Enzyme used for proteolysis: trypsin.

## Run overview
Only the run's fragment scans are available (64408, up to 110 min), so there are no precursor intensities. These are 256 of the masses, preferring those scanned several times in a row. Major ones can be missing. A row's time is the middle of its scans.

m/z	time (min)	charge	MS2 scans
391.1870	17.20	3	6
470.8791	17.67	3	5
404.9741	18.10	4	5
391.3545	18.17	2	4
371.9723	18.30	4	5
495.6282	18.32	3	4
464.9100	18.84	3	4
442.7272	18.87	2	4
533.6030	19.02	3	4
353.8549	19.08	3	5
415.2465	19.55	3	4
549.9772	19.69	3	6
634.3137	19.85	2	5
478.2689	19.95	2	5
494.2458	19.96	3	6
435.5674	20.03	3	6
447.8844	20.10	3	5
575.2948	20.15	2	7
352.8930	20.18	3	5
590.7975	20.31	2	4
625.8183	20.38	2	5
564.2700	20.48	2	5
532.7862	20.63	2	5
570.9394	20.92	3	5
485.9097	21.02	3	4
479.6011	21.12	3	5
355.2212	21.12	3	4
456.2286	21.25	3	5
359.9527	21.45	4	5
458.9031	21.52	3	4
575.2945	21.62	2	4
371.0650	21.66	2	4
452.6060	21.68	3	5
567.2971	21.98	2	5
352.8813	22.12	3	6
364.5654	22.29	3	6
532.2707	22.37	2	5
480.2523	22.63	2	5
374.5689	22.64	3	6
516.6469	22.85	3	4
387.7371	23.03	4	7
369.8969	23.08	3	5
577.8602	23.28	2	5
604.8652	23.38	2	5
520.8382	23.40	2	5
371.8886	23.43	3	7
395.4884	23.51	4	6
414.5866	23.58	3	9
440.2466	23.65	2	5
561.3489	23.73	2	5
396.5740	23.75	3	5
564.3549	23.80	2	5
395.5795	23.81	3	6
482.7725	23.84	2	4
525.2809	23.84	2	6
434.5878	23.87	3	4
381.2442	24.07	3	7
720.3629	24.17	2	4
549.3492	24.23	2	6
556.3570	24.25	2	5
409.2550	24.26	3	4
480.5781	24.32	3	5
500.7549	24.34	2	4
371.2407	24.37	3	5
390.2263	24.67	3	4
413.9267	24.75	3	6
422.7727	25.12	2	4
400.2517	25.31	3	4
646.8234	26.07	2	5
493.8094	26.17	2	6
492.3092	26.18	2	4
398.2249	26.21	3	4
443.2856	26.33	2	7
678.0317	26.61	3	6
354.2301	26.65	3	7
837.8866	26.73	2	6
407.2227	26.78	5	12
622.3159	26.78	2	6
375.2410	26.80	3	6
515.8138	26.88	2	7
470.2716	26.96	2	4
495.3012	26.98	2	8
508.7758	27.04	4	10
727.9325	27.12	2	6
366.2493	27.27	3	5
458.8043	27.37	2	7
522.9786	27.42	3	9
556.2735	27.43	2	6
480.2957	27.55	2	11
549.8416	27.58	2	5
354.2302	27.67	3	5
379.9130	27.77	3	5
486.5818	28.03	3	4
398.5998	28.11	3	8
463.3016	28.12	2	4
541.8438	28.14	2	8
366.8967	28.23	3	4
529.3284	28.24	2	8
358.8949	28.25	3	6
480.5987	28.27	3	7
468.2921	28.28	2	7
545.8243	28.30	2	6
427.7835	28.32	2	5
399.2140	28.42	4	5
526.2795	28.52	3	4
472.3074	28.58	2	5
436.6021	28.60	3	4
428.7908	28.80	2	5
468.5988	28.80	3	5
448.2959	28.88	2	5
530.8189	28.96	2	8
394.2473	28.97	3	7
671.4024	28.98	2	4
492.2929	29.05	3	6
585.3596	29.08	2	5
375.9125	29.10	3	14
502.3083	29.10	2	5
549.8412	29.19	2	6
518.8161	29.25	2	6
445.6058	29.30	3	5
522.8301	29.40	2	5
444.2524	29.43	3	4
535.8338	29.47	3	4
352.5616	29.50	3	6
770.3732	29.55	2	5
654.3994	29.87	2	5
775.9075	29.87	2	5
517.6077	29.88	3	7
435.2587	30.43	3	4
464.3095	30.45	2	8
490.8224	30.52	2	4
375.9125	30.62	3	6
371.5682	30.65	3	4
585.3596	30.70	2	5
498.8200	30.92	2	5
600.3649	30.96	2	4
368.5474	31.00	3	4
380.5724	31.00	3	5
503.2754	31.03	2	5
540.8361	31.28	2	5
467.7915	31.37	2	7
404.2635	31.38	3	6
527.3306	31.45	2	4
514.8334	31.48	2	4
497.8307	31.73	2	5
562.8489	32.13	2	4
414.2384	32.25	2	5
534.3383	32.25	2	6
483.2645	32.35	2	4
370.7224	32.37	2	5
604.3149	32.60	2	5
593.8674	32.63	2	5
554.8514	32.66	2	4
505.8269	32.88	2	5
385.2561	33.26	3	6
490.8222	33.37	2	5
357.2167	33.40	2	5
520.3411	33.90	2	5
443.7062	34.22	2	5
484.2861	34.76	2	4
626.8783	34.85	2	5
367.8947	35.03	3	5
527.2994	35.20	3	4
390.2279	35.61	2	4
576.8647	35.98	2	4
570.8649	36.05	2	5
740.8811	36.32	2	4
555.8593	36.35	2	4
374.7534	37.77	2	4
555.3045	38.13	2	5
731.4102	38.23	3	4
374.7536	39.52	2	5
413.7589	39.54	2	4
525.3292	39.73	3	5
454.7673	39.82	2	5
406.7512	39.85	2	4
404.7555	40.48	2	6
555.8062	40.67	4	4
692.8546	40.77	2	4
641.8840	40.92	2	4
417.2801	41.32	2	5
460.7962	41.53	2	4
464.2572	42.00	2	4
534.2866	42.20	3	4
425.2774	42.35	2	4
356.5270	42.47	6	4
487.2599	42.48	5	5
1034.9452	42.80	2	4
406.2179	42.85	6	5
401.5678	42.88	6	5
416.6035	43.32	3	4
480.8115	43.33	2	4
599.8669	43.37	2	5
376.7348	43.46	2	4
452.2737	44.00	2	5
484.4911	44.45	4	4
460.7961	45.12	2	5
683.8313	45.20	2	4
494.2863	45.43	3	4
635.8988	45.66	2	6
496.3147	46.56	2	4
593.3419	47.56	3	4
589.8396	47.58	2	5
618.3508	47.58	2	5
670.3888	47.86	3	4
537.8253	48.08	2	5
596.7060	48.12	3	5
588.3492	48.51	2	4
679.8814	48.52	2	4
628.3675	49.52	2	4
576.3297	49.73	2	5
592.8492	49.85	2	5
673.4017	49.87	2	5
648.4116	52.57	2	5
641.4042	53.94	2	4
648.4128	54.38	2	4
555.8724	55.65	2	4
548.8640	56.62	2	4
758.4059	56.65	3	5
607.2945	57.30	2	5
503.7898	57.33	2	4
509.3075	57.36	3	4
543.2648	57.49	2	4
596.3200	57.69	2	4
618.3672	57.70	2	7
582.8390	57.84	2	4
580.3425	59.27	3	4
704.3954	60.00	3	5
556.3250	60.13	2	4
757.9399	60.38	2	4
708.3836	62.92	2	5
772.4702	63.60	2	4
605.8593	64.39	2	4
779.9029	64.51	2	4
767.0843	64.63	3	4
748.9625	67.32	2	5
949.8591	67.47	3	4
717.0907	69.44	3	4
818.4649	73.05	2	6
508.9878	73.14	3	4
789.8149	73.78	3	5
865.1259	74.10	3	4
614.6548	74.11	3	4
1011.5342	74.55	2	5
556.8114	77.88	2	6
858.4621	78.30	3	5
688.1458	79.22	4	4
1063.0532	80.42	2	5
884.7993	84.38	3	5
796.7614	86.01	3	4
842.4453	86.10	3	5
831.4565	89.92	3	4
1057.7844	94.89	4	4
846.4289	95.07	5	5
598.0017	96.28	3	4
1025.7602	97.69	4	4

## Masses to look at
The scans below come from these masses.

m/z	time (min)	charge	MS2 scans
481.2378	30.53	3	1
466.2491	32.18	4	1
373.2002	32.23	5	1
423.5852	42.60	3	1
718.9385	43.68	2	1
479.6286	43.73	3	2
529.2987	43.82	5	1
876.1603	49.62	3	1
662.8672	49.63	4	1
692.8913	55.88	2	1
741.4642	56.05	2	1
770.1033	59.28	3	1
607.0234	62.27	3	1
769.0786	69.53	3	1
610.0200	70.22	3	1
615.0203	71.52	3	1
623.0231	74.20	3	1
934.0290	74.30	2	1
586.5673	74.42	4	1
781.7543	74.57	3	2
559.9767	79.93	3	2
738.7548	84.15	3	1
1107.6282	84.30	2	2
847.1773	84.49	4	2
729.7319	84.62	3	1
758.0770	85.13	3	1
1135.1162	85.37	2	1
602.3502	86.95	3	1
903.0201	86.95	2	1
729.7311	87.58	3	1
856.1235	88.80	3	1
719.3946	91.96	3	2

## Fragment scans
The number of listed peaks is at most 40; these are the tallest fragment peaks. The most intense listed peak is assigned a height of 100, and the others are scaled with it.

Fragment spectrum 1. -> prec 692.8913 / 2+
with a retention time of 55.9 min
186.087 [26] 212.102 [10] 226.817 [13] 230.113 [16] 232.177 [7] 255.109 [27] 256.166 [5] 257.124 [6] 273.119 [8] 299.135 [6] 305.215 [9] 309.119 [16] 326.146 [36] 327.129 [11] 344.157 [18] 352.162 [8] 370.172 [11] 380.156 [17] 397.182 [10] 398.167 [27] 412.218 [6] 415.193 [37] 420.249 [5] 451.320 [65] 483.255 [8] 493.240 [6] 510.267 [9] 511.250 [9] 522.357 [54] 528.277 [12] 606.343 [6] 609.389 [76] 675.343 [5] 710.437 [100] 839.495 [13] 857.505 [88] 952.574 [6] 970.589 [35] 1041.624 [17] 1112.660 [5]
Shortlist:
1. NASAALFTSAK[TMTpro], 99%
Marked peaks: 186.087 = b2+ | 212.102 = ASA-H2O internal | 230.113 = ASA internal | 255.109 = b3-H2O+ | 256.166 = AAL internal | 273.119 = b3+ | 305.215 = cleaved tag | 326.146 = b4-H2O+ | 327.129 = b4-NH3+ | 344.157 = b4+ | 397.182 = b5-H2O+ | 398.167 = b5-NH3+ | 415.193 = b5+ | 420.249 = y5-H2O++ | 451.320 = y1+ | 510.267 = b6-H2O+ | 511.250 = b6-NH3+ | 522.357 = y2+ | 528.277 = b6+ | 609.389 = y3+ | 675.343 = b7+ | 710.437 = y4+ | 839.495 = y5-H2O+ | 857.505 = y5+ | 952.574 = y6-H2O+ | 970.589 = y6+ | 1041.624 = y7+ | 1112.660 = y8+

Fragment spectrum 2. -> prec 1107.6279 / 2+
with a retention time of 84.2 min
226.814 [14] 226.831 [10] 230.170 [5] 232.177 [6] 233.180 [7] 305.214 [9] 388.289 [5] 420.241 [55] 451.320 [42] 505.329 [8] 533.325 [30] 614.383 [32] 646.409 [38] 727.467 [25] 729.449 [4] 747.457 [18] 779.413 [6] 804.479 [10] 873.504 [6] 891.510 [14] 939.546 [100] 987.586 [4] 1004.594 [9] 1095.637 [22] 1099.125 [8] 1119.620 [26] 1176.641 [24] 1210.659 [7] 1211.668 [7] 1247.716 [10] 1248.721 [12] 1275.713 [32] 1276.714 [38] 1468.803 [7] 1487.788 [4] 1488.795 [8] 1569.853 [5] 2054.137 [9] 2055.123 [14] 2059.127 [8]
Shortlist:
1. [TMTpro]-DILTGSIDGVPDIYK[TMTpro], 99%
Marked peaks: 305.214 = cleaved tag | 420.241 = b1+ | 451.320 = y1+ | 505.329 = a2+ | 533.325 = b2+ | 614.383 = y2+ | 646.409 = b3+ | 727.467 = y3+ | 729.449 = b4-H2O+ | 747.457 = b4+ | 804.479 = b5+ | 873.504 = b6-H2O+ | 891.510 = b6+ | 939.546 = y5+ | 1004.594 = b7+ | 1095.637 = y7+ | 1099.125 = p-NH3++ | 1119.620 = b8+ | 1176.641 = b9+ | 1210.659 = y8+ | 1211.668 = y8+ M+1 | 1247.716 = a10+ | 1248.721 = a10+ M+1 | 1275.713 = b10+ | 1276.714 = b10+ M+1 | 1487.788 = b12+

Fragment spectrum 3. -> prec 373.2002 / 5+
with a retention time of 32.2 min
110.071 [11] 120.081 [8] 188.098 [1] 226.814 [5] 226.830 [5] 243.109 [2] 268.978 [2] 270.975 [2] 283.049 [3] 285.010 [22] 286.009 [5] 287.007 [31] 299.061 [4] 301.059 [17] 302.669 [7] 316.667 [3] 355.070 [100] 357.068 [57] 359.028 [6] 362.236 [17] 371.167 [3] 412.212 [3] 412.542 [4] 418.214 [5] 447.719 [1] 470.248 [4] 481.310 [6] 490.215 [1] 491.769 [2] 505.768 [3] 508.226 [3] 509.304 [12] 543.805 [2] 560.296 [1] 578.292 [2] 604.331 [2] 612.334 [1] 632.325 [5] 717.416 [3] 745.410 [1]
Shortlist:
1. [TMTpro]-GFTPSRPGHLHGAHS, 99%
Marked peaks: 110.071 = H immonium | 120.081 = F immonium | 243.109 = y2+ | 362.236 = b1+ | 371.167 = y4+ | 418.214 = y12+++ | 447.719 = y9-H2O++ | 481.310 = a2+ | 490.215 = y5-H2O+ | 508.226 = y5+ | 509.304 = b2+ | 543.805 = b8-H2O++ | 578.292 = y11++ | 612.334 = b9-H2O++ | 632.325 = PSRPGH internal

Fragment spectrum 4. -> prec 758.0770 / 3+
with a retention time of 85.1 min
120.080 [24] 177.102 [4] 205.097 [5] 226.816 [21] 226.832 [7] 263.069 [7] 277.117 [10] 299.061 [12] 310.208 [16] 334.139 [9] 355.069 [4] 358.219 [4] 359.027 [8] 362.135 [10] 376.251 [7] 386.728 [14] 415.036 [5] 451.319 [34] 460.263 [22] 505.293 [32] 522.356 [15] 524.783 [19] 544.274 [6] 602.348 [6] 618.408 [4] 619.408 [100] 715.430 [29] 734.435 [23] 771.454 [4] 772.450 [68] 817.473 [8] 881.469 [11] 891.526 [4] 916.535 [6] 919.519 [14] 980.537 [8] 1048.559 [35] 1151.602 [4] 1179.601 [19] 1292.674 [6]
Shortlist:
1. [TMTpro]-AEPLGFEMIVM[Oxidation]DPAK[TMTpro], 99%
Marked peaks: 120.080 = F immonium | 177.102 = GF-CO internal | 205.097 = GF internal | 263.069 = M[Oxidation]D internal | 277.117 = FE internal | 310.208 = y3++ | 334.139 = GFE internal | 362.135 = VM[Oxidation]D internal | 376.251 = b1+ | 451.319 = y1+ | 505.293 = b2+ | 522.356 = y2+ | 544.274 = PLGFE internal | 602.348 = b3+ | 619.408 = y3+ | 715.430 = b4+ | 734.435 = y4+ | 772.450 = b5+ | 817.473 = y5-CH4SO+ | 881.469 = y5+ | 891.526 = a6+ | 916.535 = y6-CH4SO+ | 919.519 = b6+ | 980.537 = y6+ | 1048.559 = b7+ | 1151.602 = a8+ | 1179.601 = b8+ | 1292.674 = b9+

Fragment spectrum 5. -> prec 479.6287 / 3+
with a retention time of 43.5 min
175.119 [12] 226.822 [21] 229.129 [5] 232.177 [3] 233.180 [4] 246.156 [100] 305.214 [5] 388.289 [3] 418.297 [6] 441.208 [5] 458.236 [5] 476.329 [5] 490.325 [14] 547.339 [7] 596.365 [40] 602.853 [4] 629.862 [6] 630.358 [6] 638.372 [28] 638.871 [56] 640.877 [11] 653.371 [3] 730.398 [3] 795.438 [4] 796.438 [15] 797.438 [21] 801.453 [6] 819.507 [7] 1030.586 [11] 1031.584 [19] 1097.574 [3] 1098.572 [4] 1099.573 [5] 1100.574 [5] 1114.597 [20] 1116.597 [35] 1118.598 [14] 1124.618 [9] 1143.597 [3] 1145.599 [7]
Shortlist:
1. [TMTpro]-LEK[TMTpro]PDAR, 80%
Marked peaks: 175.119 = y1+ | 229.129 = y2-NH3+ | 246.156 = y2+ | 305.214 = cleaved tag | 418.297 = b1+ | 441.208 = y4-NH3+ | 458.236 = y4+ | 490.325 = b3++ | 547.339 = b2+ | 596.365 = b5++

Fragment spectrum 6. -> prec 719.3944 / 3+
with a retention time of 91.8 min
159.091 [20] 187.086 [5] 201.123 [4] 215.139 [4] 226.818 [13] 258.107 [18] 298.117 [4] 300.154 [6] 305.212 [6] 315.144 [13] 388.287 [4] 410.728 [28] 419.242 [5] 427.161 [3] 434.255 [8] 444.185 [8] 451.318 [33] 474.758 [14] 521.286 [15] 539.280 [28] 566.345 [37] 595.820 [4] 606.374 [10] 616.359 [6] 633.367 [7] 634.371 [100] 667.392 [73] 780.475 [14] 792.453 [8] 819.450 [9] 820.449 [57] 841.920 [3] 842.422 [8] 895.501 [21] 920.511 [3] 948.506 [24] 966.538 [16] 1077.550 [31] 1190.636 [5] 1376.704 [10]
Shortlist:
1. [TMTpro]-ESLWQELADITDK[TMTpro], 99%
Marked peaks: 159.091 = W immonium | 201.123 = SL internal | 215.139 = IT internal | 258.107 = QE internal | 300.154 = LAD internal | 305.212 = cleaved tag | 315.144 = WQ internal | 434.255 = b1+ | 444.185 = WQE internal | 451.318 = y1+ | 521.286 = b2+ | 566.345 = y2+ | 606.374 = a3+ | 616.359 = b3-H2O+ | 634.371 = b3+ | 667.392 = y3+ | 780.475 = y4+ | 792.453 = a4+ | 820.449 = b4+ | 895.501 = y5+ | 920.511 = a5+ | 948.506 = b5+ | 966.538 = y6+ | 1077.550 = b6+ | 1190.636 = b7+ | 1376.704 = b9+

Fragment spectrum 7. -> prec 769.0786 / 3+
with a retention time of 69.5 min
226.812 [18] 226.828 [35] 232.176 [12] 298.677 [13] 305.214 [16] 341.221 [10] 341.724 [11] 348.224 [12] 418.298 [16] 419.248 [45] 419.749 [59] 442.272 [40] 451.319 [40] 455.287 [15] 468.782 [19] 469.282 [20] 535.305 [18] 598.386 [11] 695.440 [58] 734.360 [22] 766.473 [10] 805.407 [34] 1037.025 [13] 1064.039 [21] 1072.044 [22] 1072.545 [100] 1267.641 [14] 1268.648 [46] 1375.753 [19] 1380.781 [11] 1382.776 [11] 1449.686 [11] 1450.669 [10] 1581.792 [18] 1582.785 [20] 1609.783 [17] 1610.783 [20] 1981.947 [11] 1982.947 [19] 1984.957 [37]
Shortlist:
1. [TMTpro]-IYDRWNEGEAAPFK[TMTpro] isolated at M+1, 80%
Marked peaks: 305.214 = cleaved tag | 348.224 = y3++ | 418.298 = b1+ | 451.319 = y1+ | 598.386 = y2+ | 695.440 = y3+ | 734.360 = b9++ | 766.473 = y4+ | 1581.792 = a11+ | 1582.785 = a11+ M+1 | 1609.783 = b11+ | 1610.783 = b11+ M+1

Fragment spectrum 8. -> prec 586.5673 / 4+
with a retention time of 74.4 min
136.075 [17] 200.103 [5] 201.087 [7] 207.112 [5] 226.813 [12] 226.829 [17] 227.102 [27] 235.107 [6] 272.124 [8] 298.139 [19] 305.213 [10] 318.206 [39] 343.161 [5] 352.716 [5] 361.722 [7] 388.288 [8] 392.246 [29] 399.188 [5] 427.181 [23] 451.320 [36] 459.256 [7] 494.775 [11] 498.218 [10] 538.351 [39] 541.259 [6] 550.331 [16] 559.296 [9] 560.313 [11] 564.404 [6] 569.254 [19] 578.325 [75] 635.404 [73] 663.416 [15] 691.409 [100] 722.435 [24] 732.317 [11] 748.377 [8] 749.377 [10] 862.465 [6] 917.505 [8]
Shortlist:
1. [TMTpro]-SWLPEAEAAYAQSPSK[TMTpro], 99%
Marked peaks: 136.075 = Y immonium | 200.103 = AQ internal | 201.087 = EA internal | 207.112 = AY-CO internal | 227.102 = PE internal | 235.107 = AY internal | 272.124 = AEA internal | 298.139 = PEA internal | 305.213 = cleaved tag | 318.206 = y3++ | 343.161 = AEAA internal | 352.716 = y4-H2O++ | 361.722 = y4++ | 392.246 = b1+ | 427.181 = PEAE internal | 451.320 = y1+ | 498.218 = PEAEA internal | 538.351 = y2+ | 550.331 = a2+ | 560.313 = b2-H2O+ | 569.254 = PEAEAA internal | 578.325 = b2+ | 635.404 = y3+ | 663.416 = a3+ | 691.409 = b3+ | 722.435 = y4+ | 917.505 = b5+

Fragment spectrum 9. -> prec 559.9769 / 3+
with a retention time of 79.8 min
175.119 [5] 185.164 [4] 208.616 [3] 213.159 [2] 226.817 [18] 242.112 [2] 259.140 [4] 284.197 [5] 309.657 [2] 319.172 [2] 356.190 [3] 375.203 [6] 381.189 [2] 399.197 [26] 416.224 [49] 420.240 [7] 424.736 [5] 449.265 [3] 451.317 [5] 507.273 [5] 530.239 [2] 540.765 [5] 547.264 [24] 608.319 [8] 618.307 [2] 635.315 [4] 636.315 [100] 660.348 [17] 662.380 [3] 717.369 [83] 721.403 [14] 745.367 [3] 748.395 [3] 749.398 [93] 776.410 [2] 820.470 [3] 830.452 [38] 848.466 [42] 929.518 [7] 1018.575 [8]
Shortlist:
1. [TMTpro]-DSEIVLGLMPGSR, 99%
Marked peaks: 175.119 = y1+ | 185.164 = IV-CO internal | 208.616 = y4++ | 213.159 = IV internal | 242.112 = PGS internal | 284.197 = LGL internal | 319.172 = y3+ | 399.197 = y4-NH3+ | 416.224 = y4+ | 420.240 = b1+ | 507.273 = b2+ | 530.239 = y5-NH3+ | 547.264 = y5+ | 608.319 = a3+ | 618.307 = b3-H2O+ | 636.315 = b3+ | 660.348 = y6+ | 717.369 = y7+ | 721.403 = a4+ | 749.398 = b4+ | 820.470 = a5+ | 830.452 = y8+ | 848.466 = b5+ | 929.518 = y9+ | 1018.575 = b7+

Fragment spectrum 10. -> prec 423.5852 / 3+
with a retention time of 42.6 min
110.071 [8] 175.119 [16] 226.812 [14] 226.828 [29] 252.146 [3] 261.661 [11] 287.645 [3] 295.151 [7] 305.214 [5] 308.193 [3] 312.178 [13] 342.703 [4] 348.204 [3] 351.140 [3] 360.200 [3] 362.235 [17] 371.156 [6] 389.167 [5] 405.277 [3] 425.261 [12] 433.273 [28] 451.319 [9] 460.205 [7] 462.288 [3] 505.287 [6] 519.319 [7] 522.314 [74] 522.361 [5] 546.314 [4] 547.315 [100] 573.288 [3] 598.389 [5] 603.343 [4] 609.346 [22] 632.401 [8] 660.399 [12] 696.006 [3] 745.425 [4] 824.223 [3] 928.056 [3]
Shortlist:
1. [TMTpro]-GANLSPLHR, 99%
Marked peaks: 110.071 = H immonium | 175.119 = y1+ | 261.661 = y4++ | 295.151 = y2-NH3+ | 305.214 = cleaved tag | 312.178 = y2+ | 348.204 = PLH internal | 362.235 = b1+ | 405.277 = a2+ | 425.261 = y3+ | 433.273 = b2+ | 505.287 = y4-NH3+ | 519.319 = a3+ | 522.314 = y4+ | 547.315 = b3+ | 609.346 = y5+ | 632.401 = a4+ | 660.399 = b4+

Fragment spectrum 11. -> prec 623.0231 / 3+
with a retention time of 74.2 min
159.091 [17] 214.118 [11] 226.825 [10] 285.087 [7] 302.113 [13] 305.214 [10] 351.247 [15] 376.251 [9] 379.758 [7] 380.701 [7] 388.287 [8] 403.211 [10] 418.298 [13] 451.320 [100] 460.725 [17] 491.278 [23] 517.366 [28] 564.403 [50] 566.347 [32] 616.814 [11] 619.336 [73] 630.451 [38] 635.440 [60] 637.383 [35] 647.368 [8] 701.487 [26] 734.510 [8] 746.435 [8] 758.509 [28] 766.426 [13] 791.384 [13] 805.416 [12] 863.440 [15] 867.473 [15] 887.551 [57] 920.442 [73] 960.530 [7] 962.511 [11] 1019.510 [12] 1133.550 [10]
Shortlist:
1. [TMTpro]-ADQWDVNVALK[TMTpro], 99%
Marked peaks: 159.091 = W immonium | 214.118 = VN internal | 302.113 = WD internal | 305.214 = cleaved tag | 376.251 = b1+ | 451.320 = y1+ | 491.278 = b2+ | 564.403 = y2+ | 619.336 = b3+ | 635.440 = y3+ | 734.510 = y4+ | 805.416 = b4+ | 920.442 = b5+ | 1019.510 = b6+ | 1133.550 = b7+

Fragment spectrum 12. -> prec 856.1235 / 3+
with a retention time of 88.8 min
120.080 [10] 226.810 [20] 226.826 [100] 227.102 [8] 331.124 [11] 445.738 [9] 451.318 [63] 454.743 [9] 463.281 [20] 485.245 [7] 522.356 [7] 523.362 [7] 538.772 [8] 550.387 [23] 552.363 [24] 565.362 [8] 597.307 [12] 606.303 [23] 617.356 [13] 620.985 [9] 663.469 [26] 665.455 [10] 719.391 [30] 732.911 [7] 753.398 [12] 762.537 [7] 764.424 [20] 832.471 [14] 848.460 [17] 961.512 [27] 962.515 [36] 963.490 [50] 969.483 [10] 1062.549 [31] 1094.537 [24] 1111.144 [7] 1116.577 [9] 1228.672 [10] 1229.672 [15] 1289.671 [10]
Shortlist:
1. [TMTpro]-GTPGFSGADLANLVNEAALFAAR, 90%
Marked peaks: 120.080 = F immonium | 331.124 = SGAD internal | 463.281 = b2+ | 617.356 = b4+ | 764.424 = b5+ | 848.460 = y8+ | 961.512 = b8-H2O+ | 1094.537 = b9+

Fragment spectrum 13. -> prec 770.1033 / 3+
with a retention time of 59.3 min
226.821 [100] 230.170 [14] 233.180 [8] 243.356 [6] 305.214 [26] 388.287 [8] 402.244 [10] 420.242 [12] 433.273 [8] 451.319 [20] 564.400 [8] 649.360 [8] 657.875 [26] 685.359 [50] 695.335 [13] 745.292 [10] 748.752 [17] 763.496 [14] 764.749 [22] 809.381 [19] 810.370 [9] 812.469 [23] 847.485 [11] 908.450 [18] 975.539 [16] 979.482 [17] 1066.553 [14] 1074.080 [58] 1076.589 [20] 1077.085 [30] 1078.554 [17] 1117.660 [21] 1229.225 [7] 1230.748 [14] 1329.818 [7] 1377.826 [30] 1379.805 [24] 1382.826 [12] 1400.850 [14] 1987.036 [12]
Shortlist:
1. [TMTpro]-DSMGNVAVIK[TMTpro]PGEVQR, 99%
Marked peaks: 305.214 = cleaved tag | 402.244 = y3+ | 420.242 = b1+ | 685.359 = y6+ | 695.335 = b4+ | 809.381 = b5+ | 812.469 = b10++ | 908.450 = b6+ | 979.482 = b7+ | 1078.554 = b8+ | 1117.660 = y7+ | 1230.748 = y8+ | 1329.818 = y9+ | 1382.826 = y10-H2O+ | 1400.850 = y10+

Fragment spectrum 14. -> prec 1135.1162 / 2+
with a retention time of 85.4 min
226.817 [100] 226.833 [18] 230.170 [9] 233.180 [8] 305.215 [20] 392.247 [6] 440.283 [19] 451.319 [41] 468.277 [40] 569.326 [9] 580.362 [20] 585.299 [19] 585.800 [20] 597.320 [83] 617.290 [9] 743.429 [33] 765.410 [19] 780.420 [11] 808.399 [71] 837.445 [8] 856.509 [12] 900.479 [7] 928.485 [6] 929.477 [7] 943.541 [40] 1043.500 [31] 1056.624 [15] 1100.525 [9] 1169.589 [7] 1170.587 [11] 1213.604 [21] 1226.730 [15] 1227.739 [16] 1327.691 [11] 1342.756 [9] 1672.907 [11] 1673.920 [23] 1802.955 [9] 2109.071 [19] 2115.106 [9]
Shortlist:
1. [TMTpro]-YEPAYDGLISLYEK[TMTpro], 99%
Marked peaks: 305.215 = cleaved tag | 440.283 = a1+ | 451.319 = y1+ | 468.277 = b1+ | 569.326 = a2+ | 580.362 = y2+ | 597.320 = b2+ | 617.290 = PAYDGL internal | 743.429 = y3+ | 765.410 = b4+ | 856.509 = y4+ | 943.541 = y5+ | 1043.500 = b6+ | 1056.624 = y6+ | 1100.525 = b7+ | 1213.604 = b8+ | 1226.730 = y8+ | 1227.739 = y8+ M+1 | 1672.907 = y12+

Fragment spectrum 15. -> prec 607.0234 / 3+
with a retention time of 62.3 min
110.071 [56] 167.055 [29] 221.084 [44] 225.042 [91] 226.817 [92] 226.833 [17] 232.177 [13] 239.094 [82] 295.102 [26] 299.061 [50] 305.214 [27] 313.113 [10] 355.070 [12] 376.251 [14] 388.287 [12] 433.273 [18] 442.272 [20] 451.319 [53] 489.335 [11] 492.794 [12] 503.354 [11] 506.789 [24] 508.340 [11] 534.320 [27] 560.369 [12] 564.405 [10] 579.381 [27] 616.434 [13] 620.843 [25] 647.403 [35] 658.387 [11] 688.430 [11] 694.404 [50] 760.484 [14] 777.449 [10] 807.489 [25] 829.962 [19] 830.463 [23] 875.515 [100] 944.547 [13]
Shortlist:
1. [TMTpro]-QTLIDHLN[Deamidated]QK[TMTpro], 98%
Marked peaks: 110.071 = H immonium | 305.214 = cleaved tag | 433.273 = b1+ | 451.319 = y1+ | 506.789 = b6++ | 534.320 = b2+ | 579.381 = y2+ | 620.843 = b8++ | 647.403 = b3+ | 694.404 = y3+ | 760.484 = b4+ | 807.489 = y4+ | 875.515 = b5+ | 944.547 = y5+

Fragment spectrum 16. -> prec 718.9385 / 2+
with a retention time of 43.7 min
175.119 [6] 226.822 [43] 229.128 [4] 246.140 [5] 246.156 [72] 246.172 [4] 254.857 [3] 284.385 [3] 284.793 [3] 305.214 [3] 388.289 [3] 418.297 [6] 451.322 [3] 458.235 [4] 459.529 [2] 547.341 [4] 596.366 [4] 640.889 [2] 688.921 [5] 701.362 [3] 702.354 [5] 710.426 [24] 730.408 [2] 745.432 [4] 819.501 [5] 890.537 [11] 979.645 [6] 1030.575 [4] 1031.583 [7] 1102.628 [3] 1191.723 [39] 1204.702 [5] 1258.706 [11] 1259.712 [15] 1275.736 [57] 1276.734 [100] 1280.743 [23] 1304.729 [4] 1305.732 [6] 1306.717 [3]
Shortlist:
1. [TMTpro]-LEK[TMTpro]PDAR, 60%
Marked peaks: 175.119 = y1+ | 229.128 = y2-NH3+ | 246.156 = y2+ | 305.214 = cleaved tag | 418.297 = b1+ | 458.235 = y4+ | 547.341 = b2+ | 596.366 = b5++ | 710.426 = p-NH3++ | 890.537 = y5+ | 979.645 = b3+ | 1191.723 = b5+

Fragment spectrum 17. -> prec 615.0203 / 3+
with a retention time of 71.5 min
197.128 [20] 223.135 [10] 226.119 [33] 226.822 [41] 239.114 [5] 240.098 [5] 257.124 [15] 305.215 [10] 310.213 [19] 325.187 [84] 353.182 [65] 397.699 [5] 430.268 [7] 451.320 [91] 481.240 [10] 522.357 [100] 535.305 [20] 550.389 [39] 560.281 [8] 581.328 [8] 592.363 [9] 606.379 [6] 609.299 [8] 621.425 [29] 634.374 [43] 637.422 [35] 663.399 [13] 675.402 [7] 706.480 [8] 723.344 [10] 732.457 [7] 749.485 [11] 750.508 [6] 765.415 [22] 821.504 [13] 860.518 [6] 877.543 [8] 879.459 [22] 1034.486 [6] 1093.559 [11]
Shortlist:
1. [TMTpro]-TEVMNVDISVK[TMTpro], 99%
Marked peaks: 305.215 = cleaved tag | 310.213 = y3-H2O++ | 451.320 = y1+ | 535.305 = b2+ | 550.389 = y2+ | 606.379 = a3+ | 634.374 = b3+ | 637.422 = y3+ | 750.508 = y4+ | 765.415 = b4+ | 879.459 = b5+ | 1093.559 = b7+

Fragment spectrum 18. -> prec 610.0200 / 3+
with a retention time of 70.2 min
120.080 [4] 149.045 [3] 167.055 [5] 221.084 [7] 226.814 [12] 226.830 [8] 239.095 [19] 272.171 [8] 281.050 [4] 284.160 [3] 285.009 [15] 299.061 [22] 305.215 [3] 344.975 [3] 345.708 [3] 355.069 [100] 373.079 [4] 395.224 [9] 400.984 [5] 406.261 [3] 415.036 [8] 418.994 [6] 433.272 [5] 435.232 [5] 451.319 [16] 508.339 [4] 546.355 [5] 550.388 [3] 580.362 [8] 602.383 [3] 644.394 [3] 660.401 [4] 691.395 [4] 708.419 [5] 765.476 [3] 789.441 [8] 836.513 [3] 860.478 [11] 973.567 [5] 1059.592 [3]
Shortlist:
1. [TMTpro]-QLNEALFQEK[TMTpro], 99%
Marked peaks: 120.080 = F immonium | 305.215 = cleaved tag | 345.708 = y3-H2O++ | 433.272 = b1+ | 451.319 = y1+ | 546.355 = b2+ | 580.362 = y2+ | 660.401 = b3+ | 691.395 = y3-NH3+ | 708.419 = y3+ | 789.441 = b4+ | 860.478 = b5+ | 973.567 = b6+

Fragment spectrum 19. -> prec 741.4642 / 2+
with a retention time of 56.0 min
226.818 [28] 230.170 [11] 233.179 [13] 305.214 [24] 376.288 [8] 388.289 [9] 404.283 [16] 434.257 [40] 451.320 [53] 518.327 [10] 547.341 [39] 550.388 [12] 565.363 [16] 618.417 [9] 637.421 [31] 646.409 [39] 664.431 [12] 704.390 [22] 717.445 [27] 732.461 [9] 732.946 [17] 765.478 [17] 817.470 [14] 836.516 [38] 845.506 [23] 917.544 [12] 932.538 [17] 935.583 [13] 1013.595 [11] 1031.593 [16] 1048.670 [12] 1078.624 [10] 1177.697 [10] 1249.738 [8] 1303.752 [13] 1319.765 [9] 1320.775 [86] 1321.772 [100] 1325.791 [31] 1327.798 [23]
Shortlist:
1. [TMTpro]-ELVAQSVK[TMTpro], 99%
Marked peaks: 305.214 = cleaved tag | 434.257 = b1+ | 451.320 = y1+ | 547.341 = b2+ | 550.388 = y2+ | 618.417 = a3+ | 637.421 = y3+ | 646.409 = b3+ | 717.445 = b4+ | 732.461 = p-H2O++ | 732.946 = p-NH3++ | 765.478 = y4+ | 836.516 = y5+ | 845.506 = b5+ | 932.538 = b6+ | 935.583 = y6+ | 1013.595 = b7-H2O+ | 1048.670 = y7+

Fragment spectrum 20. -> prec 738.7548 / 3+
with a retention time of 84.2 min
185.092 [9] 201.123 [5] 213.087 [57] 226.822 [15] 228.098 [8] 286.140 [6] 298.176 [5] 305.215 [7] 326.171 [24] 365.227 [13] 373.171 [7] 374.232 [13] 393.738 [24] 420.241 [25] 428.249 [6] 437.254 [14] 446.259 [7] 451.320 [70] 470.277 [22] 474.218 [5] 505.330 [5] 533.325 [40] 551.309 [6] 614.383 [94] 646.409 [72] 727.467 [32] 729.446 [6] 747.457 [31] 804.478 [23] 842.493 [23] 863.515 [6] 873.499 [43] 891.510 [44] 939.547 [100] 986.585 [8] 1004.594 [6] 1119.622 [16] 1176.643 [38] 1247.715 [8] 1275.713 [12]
Same neutral mass as scan 2, in a different charge state and at about the same time. Recurring here: scan 2's b7+, b8+, b9+, b10+, y1+, y2+, y3+ and y5+.
Shortlist:
1. [TMTpro]-DILTGSIDGVPDIYK[TMTpro], 99%
Marked peaks: 185.092 = PD-CO internal | 201.123 = SI internal | 213.087 = PD internal | 286.140 = IDG internal | 305.215 = cleaved tag | 326.171 = PDI internal | 373.171 = GSID internal | 420.241 = b1+ | 451.320 = y1+ | 470.277 = y5++ | 505.330 = a2+ | 533.325 = b2+ | 614.383 = y2+ | 646.409 = b3+ | 727.467 = y3+ | 729.446 = b4-H2O+ | 747.457 = b4+ | 804.478 = b5+ | 842.493 = y4+ | 863.515 = a6+ | 873.499 = b6-H2O+ | 891.510 = b6+ | 939.547 = y5+ | 986.585 = b7-H2O+ | 1004.594 = b7+ | 1119.622 = b8+ | 1176.643 = b9+ | 1247.715 = a10+ | 1275.713 = b10+

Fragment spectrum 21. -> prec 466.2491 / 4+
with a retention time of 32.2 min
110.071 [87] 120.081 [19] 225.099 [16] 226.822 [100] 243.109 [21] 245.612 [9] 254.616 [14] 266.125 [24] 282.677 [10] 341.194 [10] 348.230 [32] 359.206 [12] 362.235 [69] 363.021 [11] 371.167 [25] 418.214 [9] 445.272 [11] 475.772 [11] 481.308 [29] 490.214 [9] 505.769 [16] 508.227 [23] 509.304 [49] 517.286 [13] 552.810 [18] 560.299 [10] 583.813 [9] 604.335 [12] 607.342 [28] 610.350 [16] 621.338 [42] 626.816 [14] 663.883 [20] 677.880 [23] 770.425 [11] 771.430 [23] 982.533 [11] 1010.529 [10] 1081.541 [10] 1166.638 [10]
Same neutral mass as scan 3, at another charge and at about the same time. Shared peaks include scan 3's b1+, b2+, y2+, y4+, y5+ and y12+++.
Shortlist:
1. [TMTpro]-GFTPSRPGHLHGAHS, 99%
Marked peaks: 110.071 = H immonium | 120.081 = F immonium | 225.099 = y2-H2O+ | 243.109 = y2+ | 245.612 = y5-H2O++ | 254.616 = y5++ | 266.125 = HGA internal | 341.194 = PSR internal | 362.235 = b1+ | 371.167 = y4+ | 418.214 = y12+++ | 475.772 = b6++ | 481.308 = a2+ | 490.214 = y5-H2O+ | 508.227 = y5+ | 509.304 = b2+ | 552.810 = b8++ | 610.350 = b3+ | 621.338 = b9++ | 626.816 = y12++ | 677.880 = b10++

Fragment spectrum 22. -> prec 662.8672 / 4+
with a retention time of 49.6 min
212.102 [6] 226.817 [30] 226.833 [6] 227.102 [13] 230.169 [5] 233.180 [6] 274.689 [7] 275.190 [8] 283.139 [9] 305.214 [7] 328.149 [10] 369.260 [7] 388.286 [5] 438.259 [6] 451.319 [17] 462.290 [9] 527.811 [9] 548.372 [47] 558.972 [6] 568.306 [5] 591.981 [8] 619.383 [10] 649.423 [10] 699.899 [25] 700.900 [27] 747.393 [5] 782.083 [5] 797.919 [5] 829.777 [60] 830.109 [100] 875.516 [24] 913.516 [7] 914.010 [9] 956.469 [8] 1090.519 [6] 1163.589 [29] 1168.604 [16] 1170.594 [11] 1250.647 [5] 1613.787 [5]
Shortlist: no confident match

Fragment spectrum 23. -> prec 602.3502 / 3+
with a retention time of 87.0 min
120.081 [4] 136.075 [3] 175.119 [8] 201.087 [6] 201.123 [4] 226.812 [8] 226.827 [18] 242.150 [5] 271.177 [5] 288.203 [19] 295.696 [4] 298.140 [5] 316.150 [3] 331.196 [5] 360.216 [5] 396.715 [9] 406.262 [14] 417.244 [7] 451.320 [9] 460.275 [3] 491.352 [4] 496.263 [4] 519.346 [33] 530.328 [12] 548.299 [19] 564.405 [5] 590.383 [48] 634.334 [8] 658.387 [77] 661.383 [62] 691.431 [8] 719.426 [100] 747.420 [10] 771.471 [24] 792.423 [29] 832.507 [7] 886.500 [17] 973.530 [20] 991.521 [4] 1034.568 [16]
Shortlist:
1. [TMTpro]-TIAELSDLGALELR, 99%
Marked peaks: 175.119 = y1+ | 201.087 = AE internal | 201.123 = LS internal | 242.150 = LGA internal | 271.177 = y2-NH3+ | 288.203 = y2+ | 298.140 = LSD-H2O internal | 316.150 = LSD internal | 406.262 = b1+ | 417.244 = y3+ | 491.352 = a2+ | 519.346 = b2+ | 530.328 = y4+ | 590.383 = b3+ | 658.387 = y6+ | 691.431 = a4+ | 719.426 = b4+ | 771.471 = y7+ | 832.507 = b5+ | 886.500 = y8+ | 973.530 = y9+ | 1034.568 = b7+

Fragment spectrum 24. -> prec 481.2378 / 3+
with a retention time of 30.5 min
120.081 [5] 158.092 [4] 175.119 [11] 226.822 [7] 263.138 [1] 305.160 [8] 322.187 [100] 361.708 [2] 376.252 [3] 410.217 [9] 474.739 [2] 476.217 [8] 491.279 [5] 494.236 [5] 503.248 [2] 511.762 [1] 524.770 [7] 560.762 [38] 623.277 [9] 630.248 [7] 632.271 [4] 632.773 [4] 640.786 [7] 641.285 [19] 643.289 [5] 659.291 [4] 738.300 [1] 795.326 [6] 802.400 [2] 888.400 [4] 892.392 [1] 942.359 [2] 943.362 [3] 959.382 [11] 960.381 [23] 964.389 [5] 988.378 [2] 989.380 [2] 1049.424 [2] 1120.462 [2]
Shortlist:
1. [TMTpro]-ADRGDEGDFR, 99%
Marked peaks: 120.081 = F immonium | 158.092 = y1-NH3+ | 175.119 = y1+ | 305.160 = y2-NH3+ | 322.187 = y2+ | 376.252 = b1+ | 410.217 = b5++ | 474.739 = b6++ | 476.217 = y8++ | 491.279 = b2+ | 494.236 = y4+ | 503.248 = b7++ | 560.762 = b8++ | 623.277 = y5+ | 738.300 = y6+ | 795.326 = y7+ | 802.400 = b5-NH3+ | 1049.424 = y9-NH3+

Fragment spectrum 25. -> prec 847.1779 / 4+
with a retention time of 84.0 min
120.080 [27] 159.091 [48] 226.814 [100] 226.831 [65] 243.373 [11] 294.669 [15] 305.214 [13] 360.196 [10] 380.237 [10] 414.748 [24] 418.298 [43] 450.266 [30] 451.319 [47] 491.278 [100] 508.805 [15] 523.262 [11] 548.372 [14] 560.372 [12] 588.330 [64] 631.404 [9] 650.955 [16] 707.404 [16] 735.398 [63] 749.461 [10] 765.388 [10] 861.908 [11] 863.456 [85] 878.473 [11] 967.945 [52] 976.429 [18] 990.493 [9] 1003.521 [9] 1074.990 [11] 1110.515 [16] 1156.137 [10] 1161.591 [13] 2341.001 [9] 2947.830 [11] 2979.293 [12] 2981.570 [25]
Shortlist:
1. [TMTpro]-AIAAGASAVM[Oxidation]VGSMLAGTEESPGEIELYQGR, 40%
2. [TMTpro]-AIAAGASAVMVGSM[Oxidation]LAGTEESPGEIELYQGR, 20%
These differ only in where the modification sits.
Marked peaks (first sequence): 305.214 = cleaved tag | 360.196 = y3+ | 523.262 = y4+ | 560.372 = b3+ | 631.404 = b4+ | 765.388 = y6+ | 878.473 = y7+ | 990.493 = y8-NH3+ | 1161.591 = y10+

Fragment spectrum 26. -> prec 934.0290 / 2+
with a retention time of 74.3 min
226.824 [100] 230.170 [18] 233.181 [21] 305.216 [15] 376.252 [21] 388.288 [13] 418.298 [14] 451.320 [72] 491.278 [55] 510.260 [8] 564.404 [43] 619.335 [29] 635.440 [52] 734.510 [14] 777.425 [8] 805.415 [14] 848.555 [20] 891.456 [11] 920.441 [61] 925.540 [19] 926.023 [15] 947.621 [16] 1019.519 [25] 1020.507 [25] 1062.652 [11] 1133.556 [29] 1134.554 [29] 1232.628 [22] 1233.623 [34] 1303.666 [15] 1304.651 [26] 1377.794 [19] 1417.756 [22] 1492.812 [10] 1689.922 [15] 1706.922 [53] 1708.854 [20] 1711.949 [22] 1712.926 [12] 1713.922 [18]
Same neutral mass as scan 11, at another charge and at about the same time. Shared peaks include scan 11's b4+, b5+, b6+, b7+, y1+, y2+, y3+ and y4+.
Shortlist:
1. [TMTpro]-ADQWDVNVALK[TMTpro], 99%
Marked peaks: 305.216 = cleaved tag | 376.252 = b1+ | 451.320 = y1+ | 491.278 = b2+ | 564.404 = y2+ | 619.335 = b3+ | 635.440 = y3+ | 734.510 = y4+ | 777.425 = a4+ | 805.415 = b4+ | 848.555 = y5+ | 920.441 = b5+ | 947.621 = y6+ | 1019.519 = b6+ | 1062.652 = y7+ | 1133.556 = b7+ | 1134.554 = b7+ M+1 | 1232.628 = b8+ | 1303.666 = b9+

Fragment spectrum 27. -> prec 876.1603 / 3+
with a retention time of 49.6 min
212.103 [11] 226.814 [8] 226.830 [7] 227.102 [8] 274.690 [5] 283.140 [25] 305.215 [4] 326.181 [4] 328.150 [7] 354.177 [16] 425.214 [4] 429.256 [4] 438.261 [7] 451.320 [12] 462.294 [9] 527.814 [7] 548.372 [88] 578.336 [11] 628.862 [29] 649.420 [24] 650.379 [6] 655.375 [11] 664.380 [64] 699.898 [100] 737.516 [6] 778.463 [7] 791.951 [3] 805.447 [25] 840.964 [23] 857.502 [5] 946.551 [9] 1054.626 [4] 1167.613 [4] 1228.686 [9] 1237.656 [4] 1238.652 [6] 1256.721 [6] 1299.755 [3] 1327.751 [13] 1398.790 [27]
Shortlist:
1. [TMTpro]-K[TMTpro]GEMTTAAPNAAPETPK[TMTpro], 99%
Marked peaks: 212.103 = PN internal | 227.102 = PE internal | 274.690 = y2++ | 283.140 = APN internal | 305.215 = cleaved tag | 328.150 = PET internal | 354.177 = AAPN internal | 429.256 = y5-H2O++ | 438.261 = y5++ | 451.320 = y1+ | 462.294 = b3++ | 527.814 = b4++ | 548.372 = y2+ | 578.336 = b5++ | 628.862 = b6++ | 649.420 = y3+ | 655.375 = b7-H2O++ | 664.380 = b7++ | 699.898 = b8++ | 737.516 = b1+ | 778.463 = y4+ | 805.447 = b10++ | 840.964 = b11++ | 857.502 = y5-H2O+ | 946.551 = y6+ | 1054.626 = b4+ | 1228.686 = y9+ | 1256.721 = b6+ | 1299.755 = a7+ | 1327.751 = b7+ | 1398.790 = b8+

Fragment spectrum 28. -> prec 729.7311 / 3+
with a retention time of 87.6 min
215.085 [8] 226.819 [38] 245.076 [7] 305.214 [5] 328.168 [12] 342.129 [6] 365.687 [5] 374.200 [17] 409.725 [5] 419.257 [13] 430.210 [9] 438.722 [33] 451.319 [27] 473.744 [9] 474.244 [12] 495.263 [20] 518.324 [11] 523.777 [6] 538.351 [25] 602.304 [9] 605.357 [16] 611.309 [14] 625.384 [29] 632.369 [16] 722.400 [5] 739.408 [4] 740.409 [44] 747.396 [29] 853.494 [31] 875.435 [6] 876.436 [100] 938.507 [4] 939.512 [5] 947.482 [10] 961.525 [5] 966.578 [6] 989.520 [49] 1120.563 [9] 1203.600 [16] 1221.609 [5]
Shortlist:
1. [TMTpro]-NVNDELMTLLN[Deamidated]SSK[TMTpro], 99%
Marked peaks: 245.076 = DE internal | 305.214 = cleaved tag | 419.257 = b1+ | 451.319 = y1+ | 518.324 = b2+ | 538.351 = y2+ | 625.384 = y3+ | 632.369 = b3+ | 722.400 = y4-H2O+ | 740.409 = y4+ | 747.396 = b4+ | 853.494 = y5+ | 876.436 = b5+ | 961.525 = a6+ | 966.578 = y6+ | 989.520 = b6+ | 1120.563 = b7+ | 1203.600 = b8-H2O+ | 1221.609 = b8+

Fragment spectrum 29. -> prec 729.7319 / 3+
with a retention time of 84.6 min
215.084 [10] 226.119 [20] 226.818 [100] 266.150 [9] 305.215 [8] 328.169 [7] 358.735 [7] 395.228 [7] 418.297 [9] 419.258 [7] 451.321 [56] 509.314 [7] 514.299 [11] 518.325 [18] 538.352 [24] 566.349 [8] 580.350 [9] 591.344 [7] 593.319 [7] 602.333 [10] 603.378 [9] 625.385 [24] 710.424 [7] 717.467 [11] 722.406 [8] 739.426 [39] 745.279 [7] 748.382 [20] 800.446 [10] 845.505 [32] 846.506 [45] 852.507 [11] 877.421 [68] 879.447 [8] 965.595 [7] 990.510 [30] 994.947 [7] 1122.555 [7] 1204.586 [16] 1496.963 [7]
The same precursor as scan 28, but 3 min earlier. A modification may sit on another residue here, which would move the fragments between the two sites. The peaks in common include that scan's b1+, b2+, y1+, y2+ and y3+.
Shortlist:
1. [TMTpro]-NVN[Deamidated]DELMTLLNSSK[TMTpro], 95%
Marked peaks: 305.215 = cleaved tag | 419.258 = b1+ | 451.321 = y1+ | 518.325 = b2+ | 538.352 = y2+ | 625.385 = y3+ | 722.406 = y4-NH3+ | 739.426 = y4+ | 748.382 = b4+ | 852.507 = y5+ | 877.421 = b5+ | 965.595 = y6+ | 990.510 = b6+ | 1204.586 = b8-H2O+

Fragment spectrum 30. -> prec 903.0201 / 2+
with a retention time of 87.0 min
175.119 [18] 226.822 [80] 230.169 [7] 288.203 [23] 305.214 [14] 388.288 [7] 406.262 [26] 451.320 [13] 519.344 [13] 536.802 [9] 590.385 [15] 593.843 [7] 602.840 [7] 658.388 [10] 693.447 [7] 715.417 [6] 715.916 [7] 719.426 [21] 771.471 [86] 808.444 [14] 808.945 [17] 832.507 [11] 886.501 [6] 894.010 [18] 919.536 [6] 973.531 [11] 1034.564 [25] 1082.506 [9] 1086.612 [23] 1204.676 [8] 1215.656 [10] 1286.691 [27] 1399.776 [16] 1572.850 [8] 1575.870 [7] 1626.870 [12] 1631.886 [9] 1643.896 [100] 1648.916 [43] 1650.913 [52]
Same neutral mass as scan 23, in a different charge state and at about the same time. The peaks in common include scan 23's b5+, b7+, y1+, y2+, y6+, y7+, y8+ and y9+.
Shortlist:
1. [TMTpro]-TIAELSDLGALELR, 99%
Marked peaks: 175.119 = y1+ | 288.203 = y2+ | 305.214 = cleaved tag | 406.262 = b1+ | 519.344 = b2+ | 590.385 = b3+ | 658.388 = y6+ | 719.426 = b4+ | 771.471 = y7+ | 832.507 = b5+ | 886.501 = y8+ | 894.010 = p-H2O++ | 919.536 = b6+ | 973.531 = y9+ | 1034.564 = b7+ | 1086.612 = y10+ | 1204.676 = b9+ | 1215.656 = y11+ | 1286.691 = y12+ | 1399.776 = y13+

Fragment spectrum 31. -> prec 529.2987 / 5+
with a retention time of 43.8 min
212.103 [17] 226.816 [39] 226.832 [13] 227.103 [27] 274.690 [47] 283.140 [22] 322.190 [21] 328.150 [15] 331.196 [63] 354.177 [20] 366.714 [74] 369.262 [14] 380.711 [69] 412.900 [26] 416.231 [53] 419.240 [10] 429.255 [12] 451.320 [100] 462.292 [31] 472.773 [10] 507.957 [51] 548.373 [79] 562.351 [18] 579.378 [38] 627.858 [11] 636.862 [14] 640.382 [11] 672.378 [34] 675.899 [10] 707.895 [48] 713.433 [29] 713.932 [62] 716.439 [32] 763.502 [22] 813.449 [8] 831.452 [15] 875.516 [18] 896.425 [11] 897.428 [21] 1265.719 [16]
Relative to scan 27, this peptide measures about 16.00 Da heavier. The peaks in common include scan 27's b3++, y1+, y2+ and y2++. Shifted by that mass, divided by the ion's charge: scan 27's b6++ to 636.862, b7++ to 672.378, b8++ to 707.895, b10++ to 813.449.
Shortlist:
1. [TMTpro]-K[TMTpro]GEM[Oxidation]TTAAPNAAPETPK[TMTpro], 99%
Marked peaks: 274.690 = y2++ | 283.140 = APN internal | 328.150 = PET internal | 354.177 = AAPN internal | 369.262 = b1++ | 429.255 = y5-H2O++ | 451.320 = y1+ | 462.292 = b3++ | 548.373 = y2+ | 627.858 = b6-H2O++ | 636.862 = b6++ | 672.378 = b7++ | 707.895 = b8++ | 813.449 = b10++ | 875.516 = y5+

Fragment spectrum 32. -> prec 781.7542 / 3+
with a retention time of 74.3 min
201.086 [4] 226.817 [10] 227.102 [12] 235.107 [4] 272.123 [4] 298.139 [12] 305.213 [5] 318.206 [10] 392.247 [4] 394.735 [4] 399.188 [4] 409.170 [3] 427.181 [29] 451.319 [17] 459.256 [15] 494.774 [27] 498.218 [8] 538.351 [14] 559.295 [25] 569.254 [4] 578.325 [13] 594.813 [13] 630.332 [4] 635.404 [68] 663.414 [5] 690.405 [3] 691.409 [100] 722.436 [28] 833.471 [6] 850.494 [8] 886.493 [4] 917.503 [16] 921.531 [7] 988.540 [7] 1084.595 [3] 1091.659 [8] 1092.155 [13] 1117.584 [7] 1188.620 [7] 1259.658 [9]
The same neutral mass as scan 8, in a different charge state and at about the same time. Recurring here: that scan's b2+, b3+, b5+, y1+, y2+, y3+, y3++ and y4+.
Shortlist:
1. [TMTpro]-SWLPEAEAAYAQSPSK[TMTpro], 99%
Marked peaks: 201.086 = EA internal | 227.102 = PE internal | 235.107 = AY internal | 272.123 = AEA internal | 298.139 = PEA internal | 305.213 = cleaved tag | 318.206 = y3++ | 392.247 = b1+ | 427.181 = PEAE internal | 451.319 = y1+ | 498.218 = PEAEA internal | 538.351 = y2+ | 569.254 = PEAEAA internal | 578.325 = b2+ | 635.404 = y3+ | 663.414 = a3+ | 691.409 = b3+ | 722.436 = y4+ | 833.471 = y5-NH3+ | 850.494 = y5+ | 917.503 = b5+ | 921.531 = y6+ | 988.540 = b6+ | 1084.595 = y7+ | 1117.584 = b7+ | 1188.620 = b8+ | 1259.658 = b9+

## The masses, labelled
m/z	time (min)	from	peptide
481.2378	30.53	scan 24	[TMTpro]-ADRGDEGDFR
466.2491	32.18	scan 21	[TMTpro]-GFTPSRPGHLHGAHS
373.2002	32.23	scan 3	[TMTpro]-GFTPSRPGHLHGAHS
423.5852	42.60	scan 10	[TMTpro]-GANLSPLHR
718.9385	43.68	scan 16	[TMTpro]-LEK[TMTpro]PDAR (uncertain)
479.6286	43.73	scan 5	[TMTpro]-LEK[TMTpro]PDAR (uncertain)
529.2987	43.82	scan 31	[TMTpro]-K[TMTpro]GEM[Oxidation]TTAAPNAAPETPK[TMTpro]
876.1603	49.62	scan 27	[TMTpro]-K[TMTpro]GEMTTAAPNAAPETPK[TMTpro]
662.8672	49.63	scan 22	not assigned
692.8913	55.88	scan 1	NASAALFTSAK[TMTpro]
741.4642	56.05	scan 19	[TMTpro]-ELVAQSVK[TMTpro]
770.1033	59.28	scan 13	[TMTpro]-DSMGNVAVIK[TMTpro]PGEVQR
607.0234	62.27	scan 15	[TMTpro]-QTLIDHLN[Deamidated]QK[TMTpro]
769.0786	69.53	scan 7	[TMTpro]-IYDRWNEGEAAPFK[TMTpro] isolated at M+1 (uncertain)
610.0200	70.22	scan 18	[TMTpro]-QLNEALFQEK[TMTpro]
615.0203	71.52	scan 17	[TMTpro]-TEVMNVDISVK[TMTpro]
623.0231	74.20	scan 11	[TMTpro]-ADQWDVNVALK[TMTpro]
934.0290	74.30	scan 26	[TMTpro]-ADQWDVNVALK[TMTpro]
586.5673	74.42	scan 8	[TMTpro]-SWLPEAEAAYAQSPSK[TMTpro]
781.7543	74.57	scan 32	[TMTpro]-SWLPEAEAAYAQSPSK[TMTpro]
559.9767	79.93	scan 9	[TMTpro]-DSEIVLGLMPGSR
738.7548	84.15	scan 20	[TMTpro]-DILTGSIDGVPDIYK[TMTpro]
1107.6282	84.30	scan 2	[TMTpro]-DILTGSIDGVPDIYK[TMTpro]
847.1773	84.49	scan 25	[TMTpro]-AIAAGASAVM[Oxidation]VGSMLAGTEESPGEIELYQGR (only a guess)
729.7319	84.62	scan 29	[TMTpro]-NVN[Deamidated]DELMTLLNSSK[TMTpro]
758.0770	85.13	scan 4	[TMTpro]-AEPLGFEMIVM[Oxidation]DPAK[TMTpro]
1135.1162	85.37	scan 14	[TMTpro]-YEPAYDGLISLYEK[TMTpro]
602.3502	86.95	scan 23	[TMTpro]-TIAELSDLGALELR
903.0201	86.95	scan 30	[TMTpro]-TIAELSDLGALELR
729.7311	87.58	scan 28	[TMTpro]-NVNDELMTLLN[Deamidated]SSK[TMTpro]
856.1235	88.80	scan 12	[TMTpro]-GTPGFSGADLANLVNEAALFAAR
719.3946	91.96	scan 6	[TMTpro]-ESLWQELADITDK[TMTpro]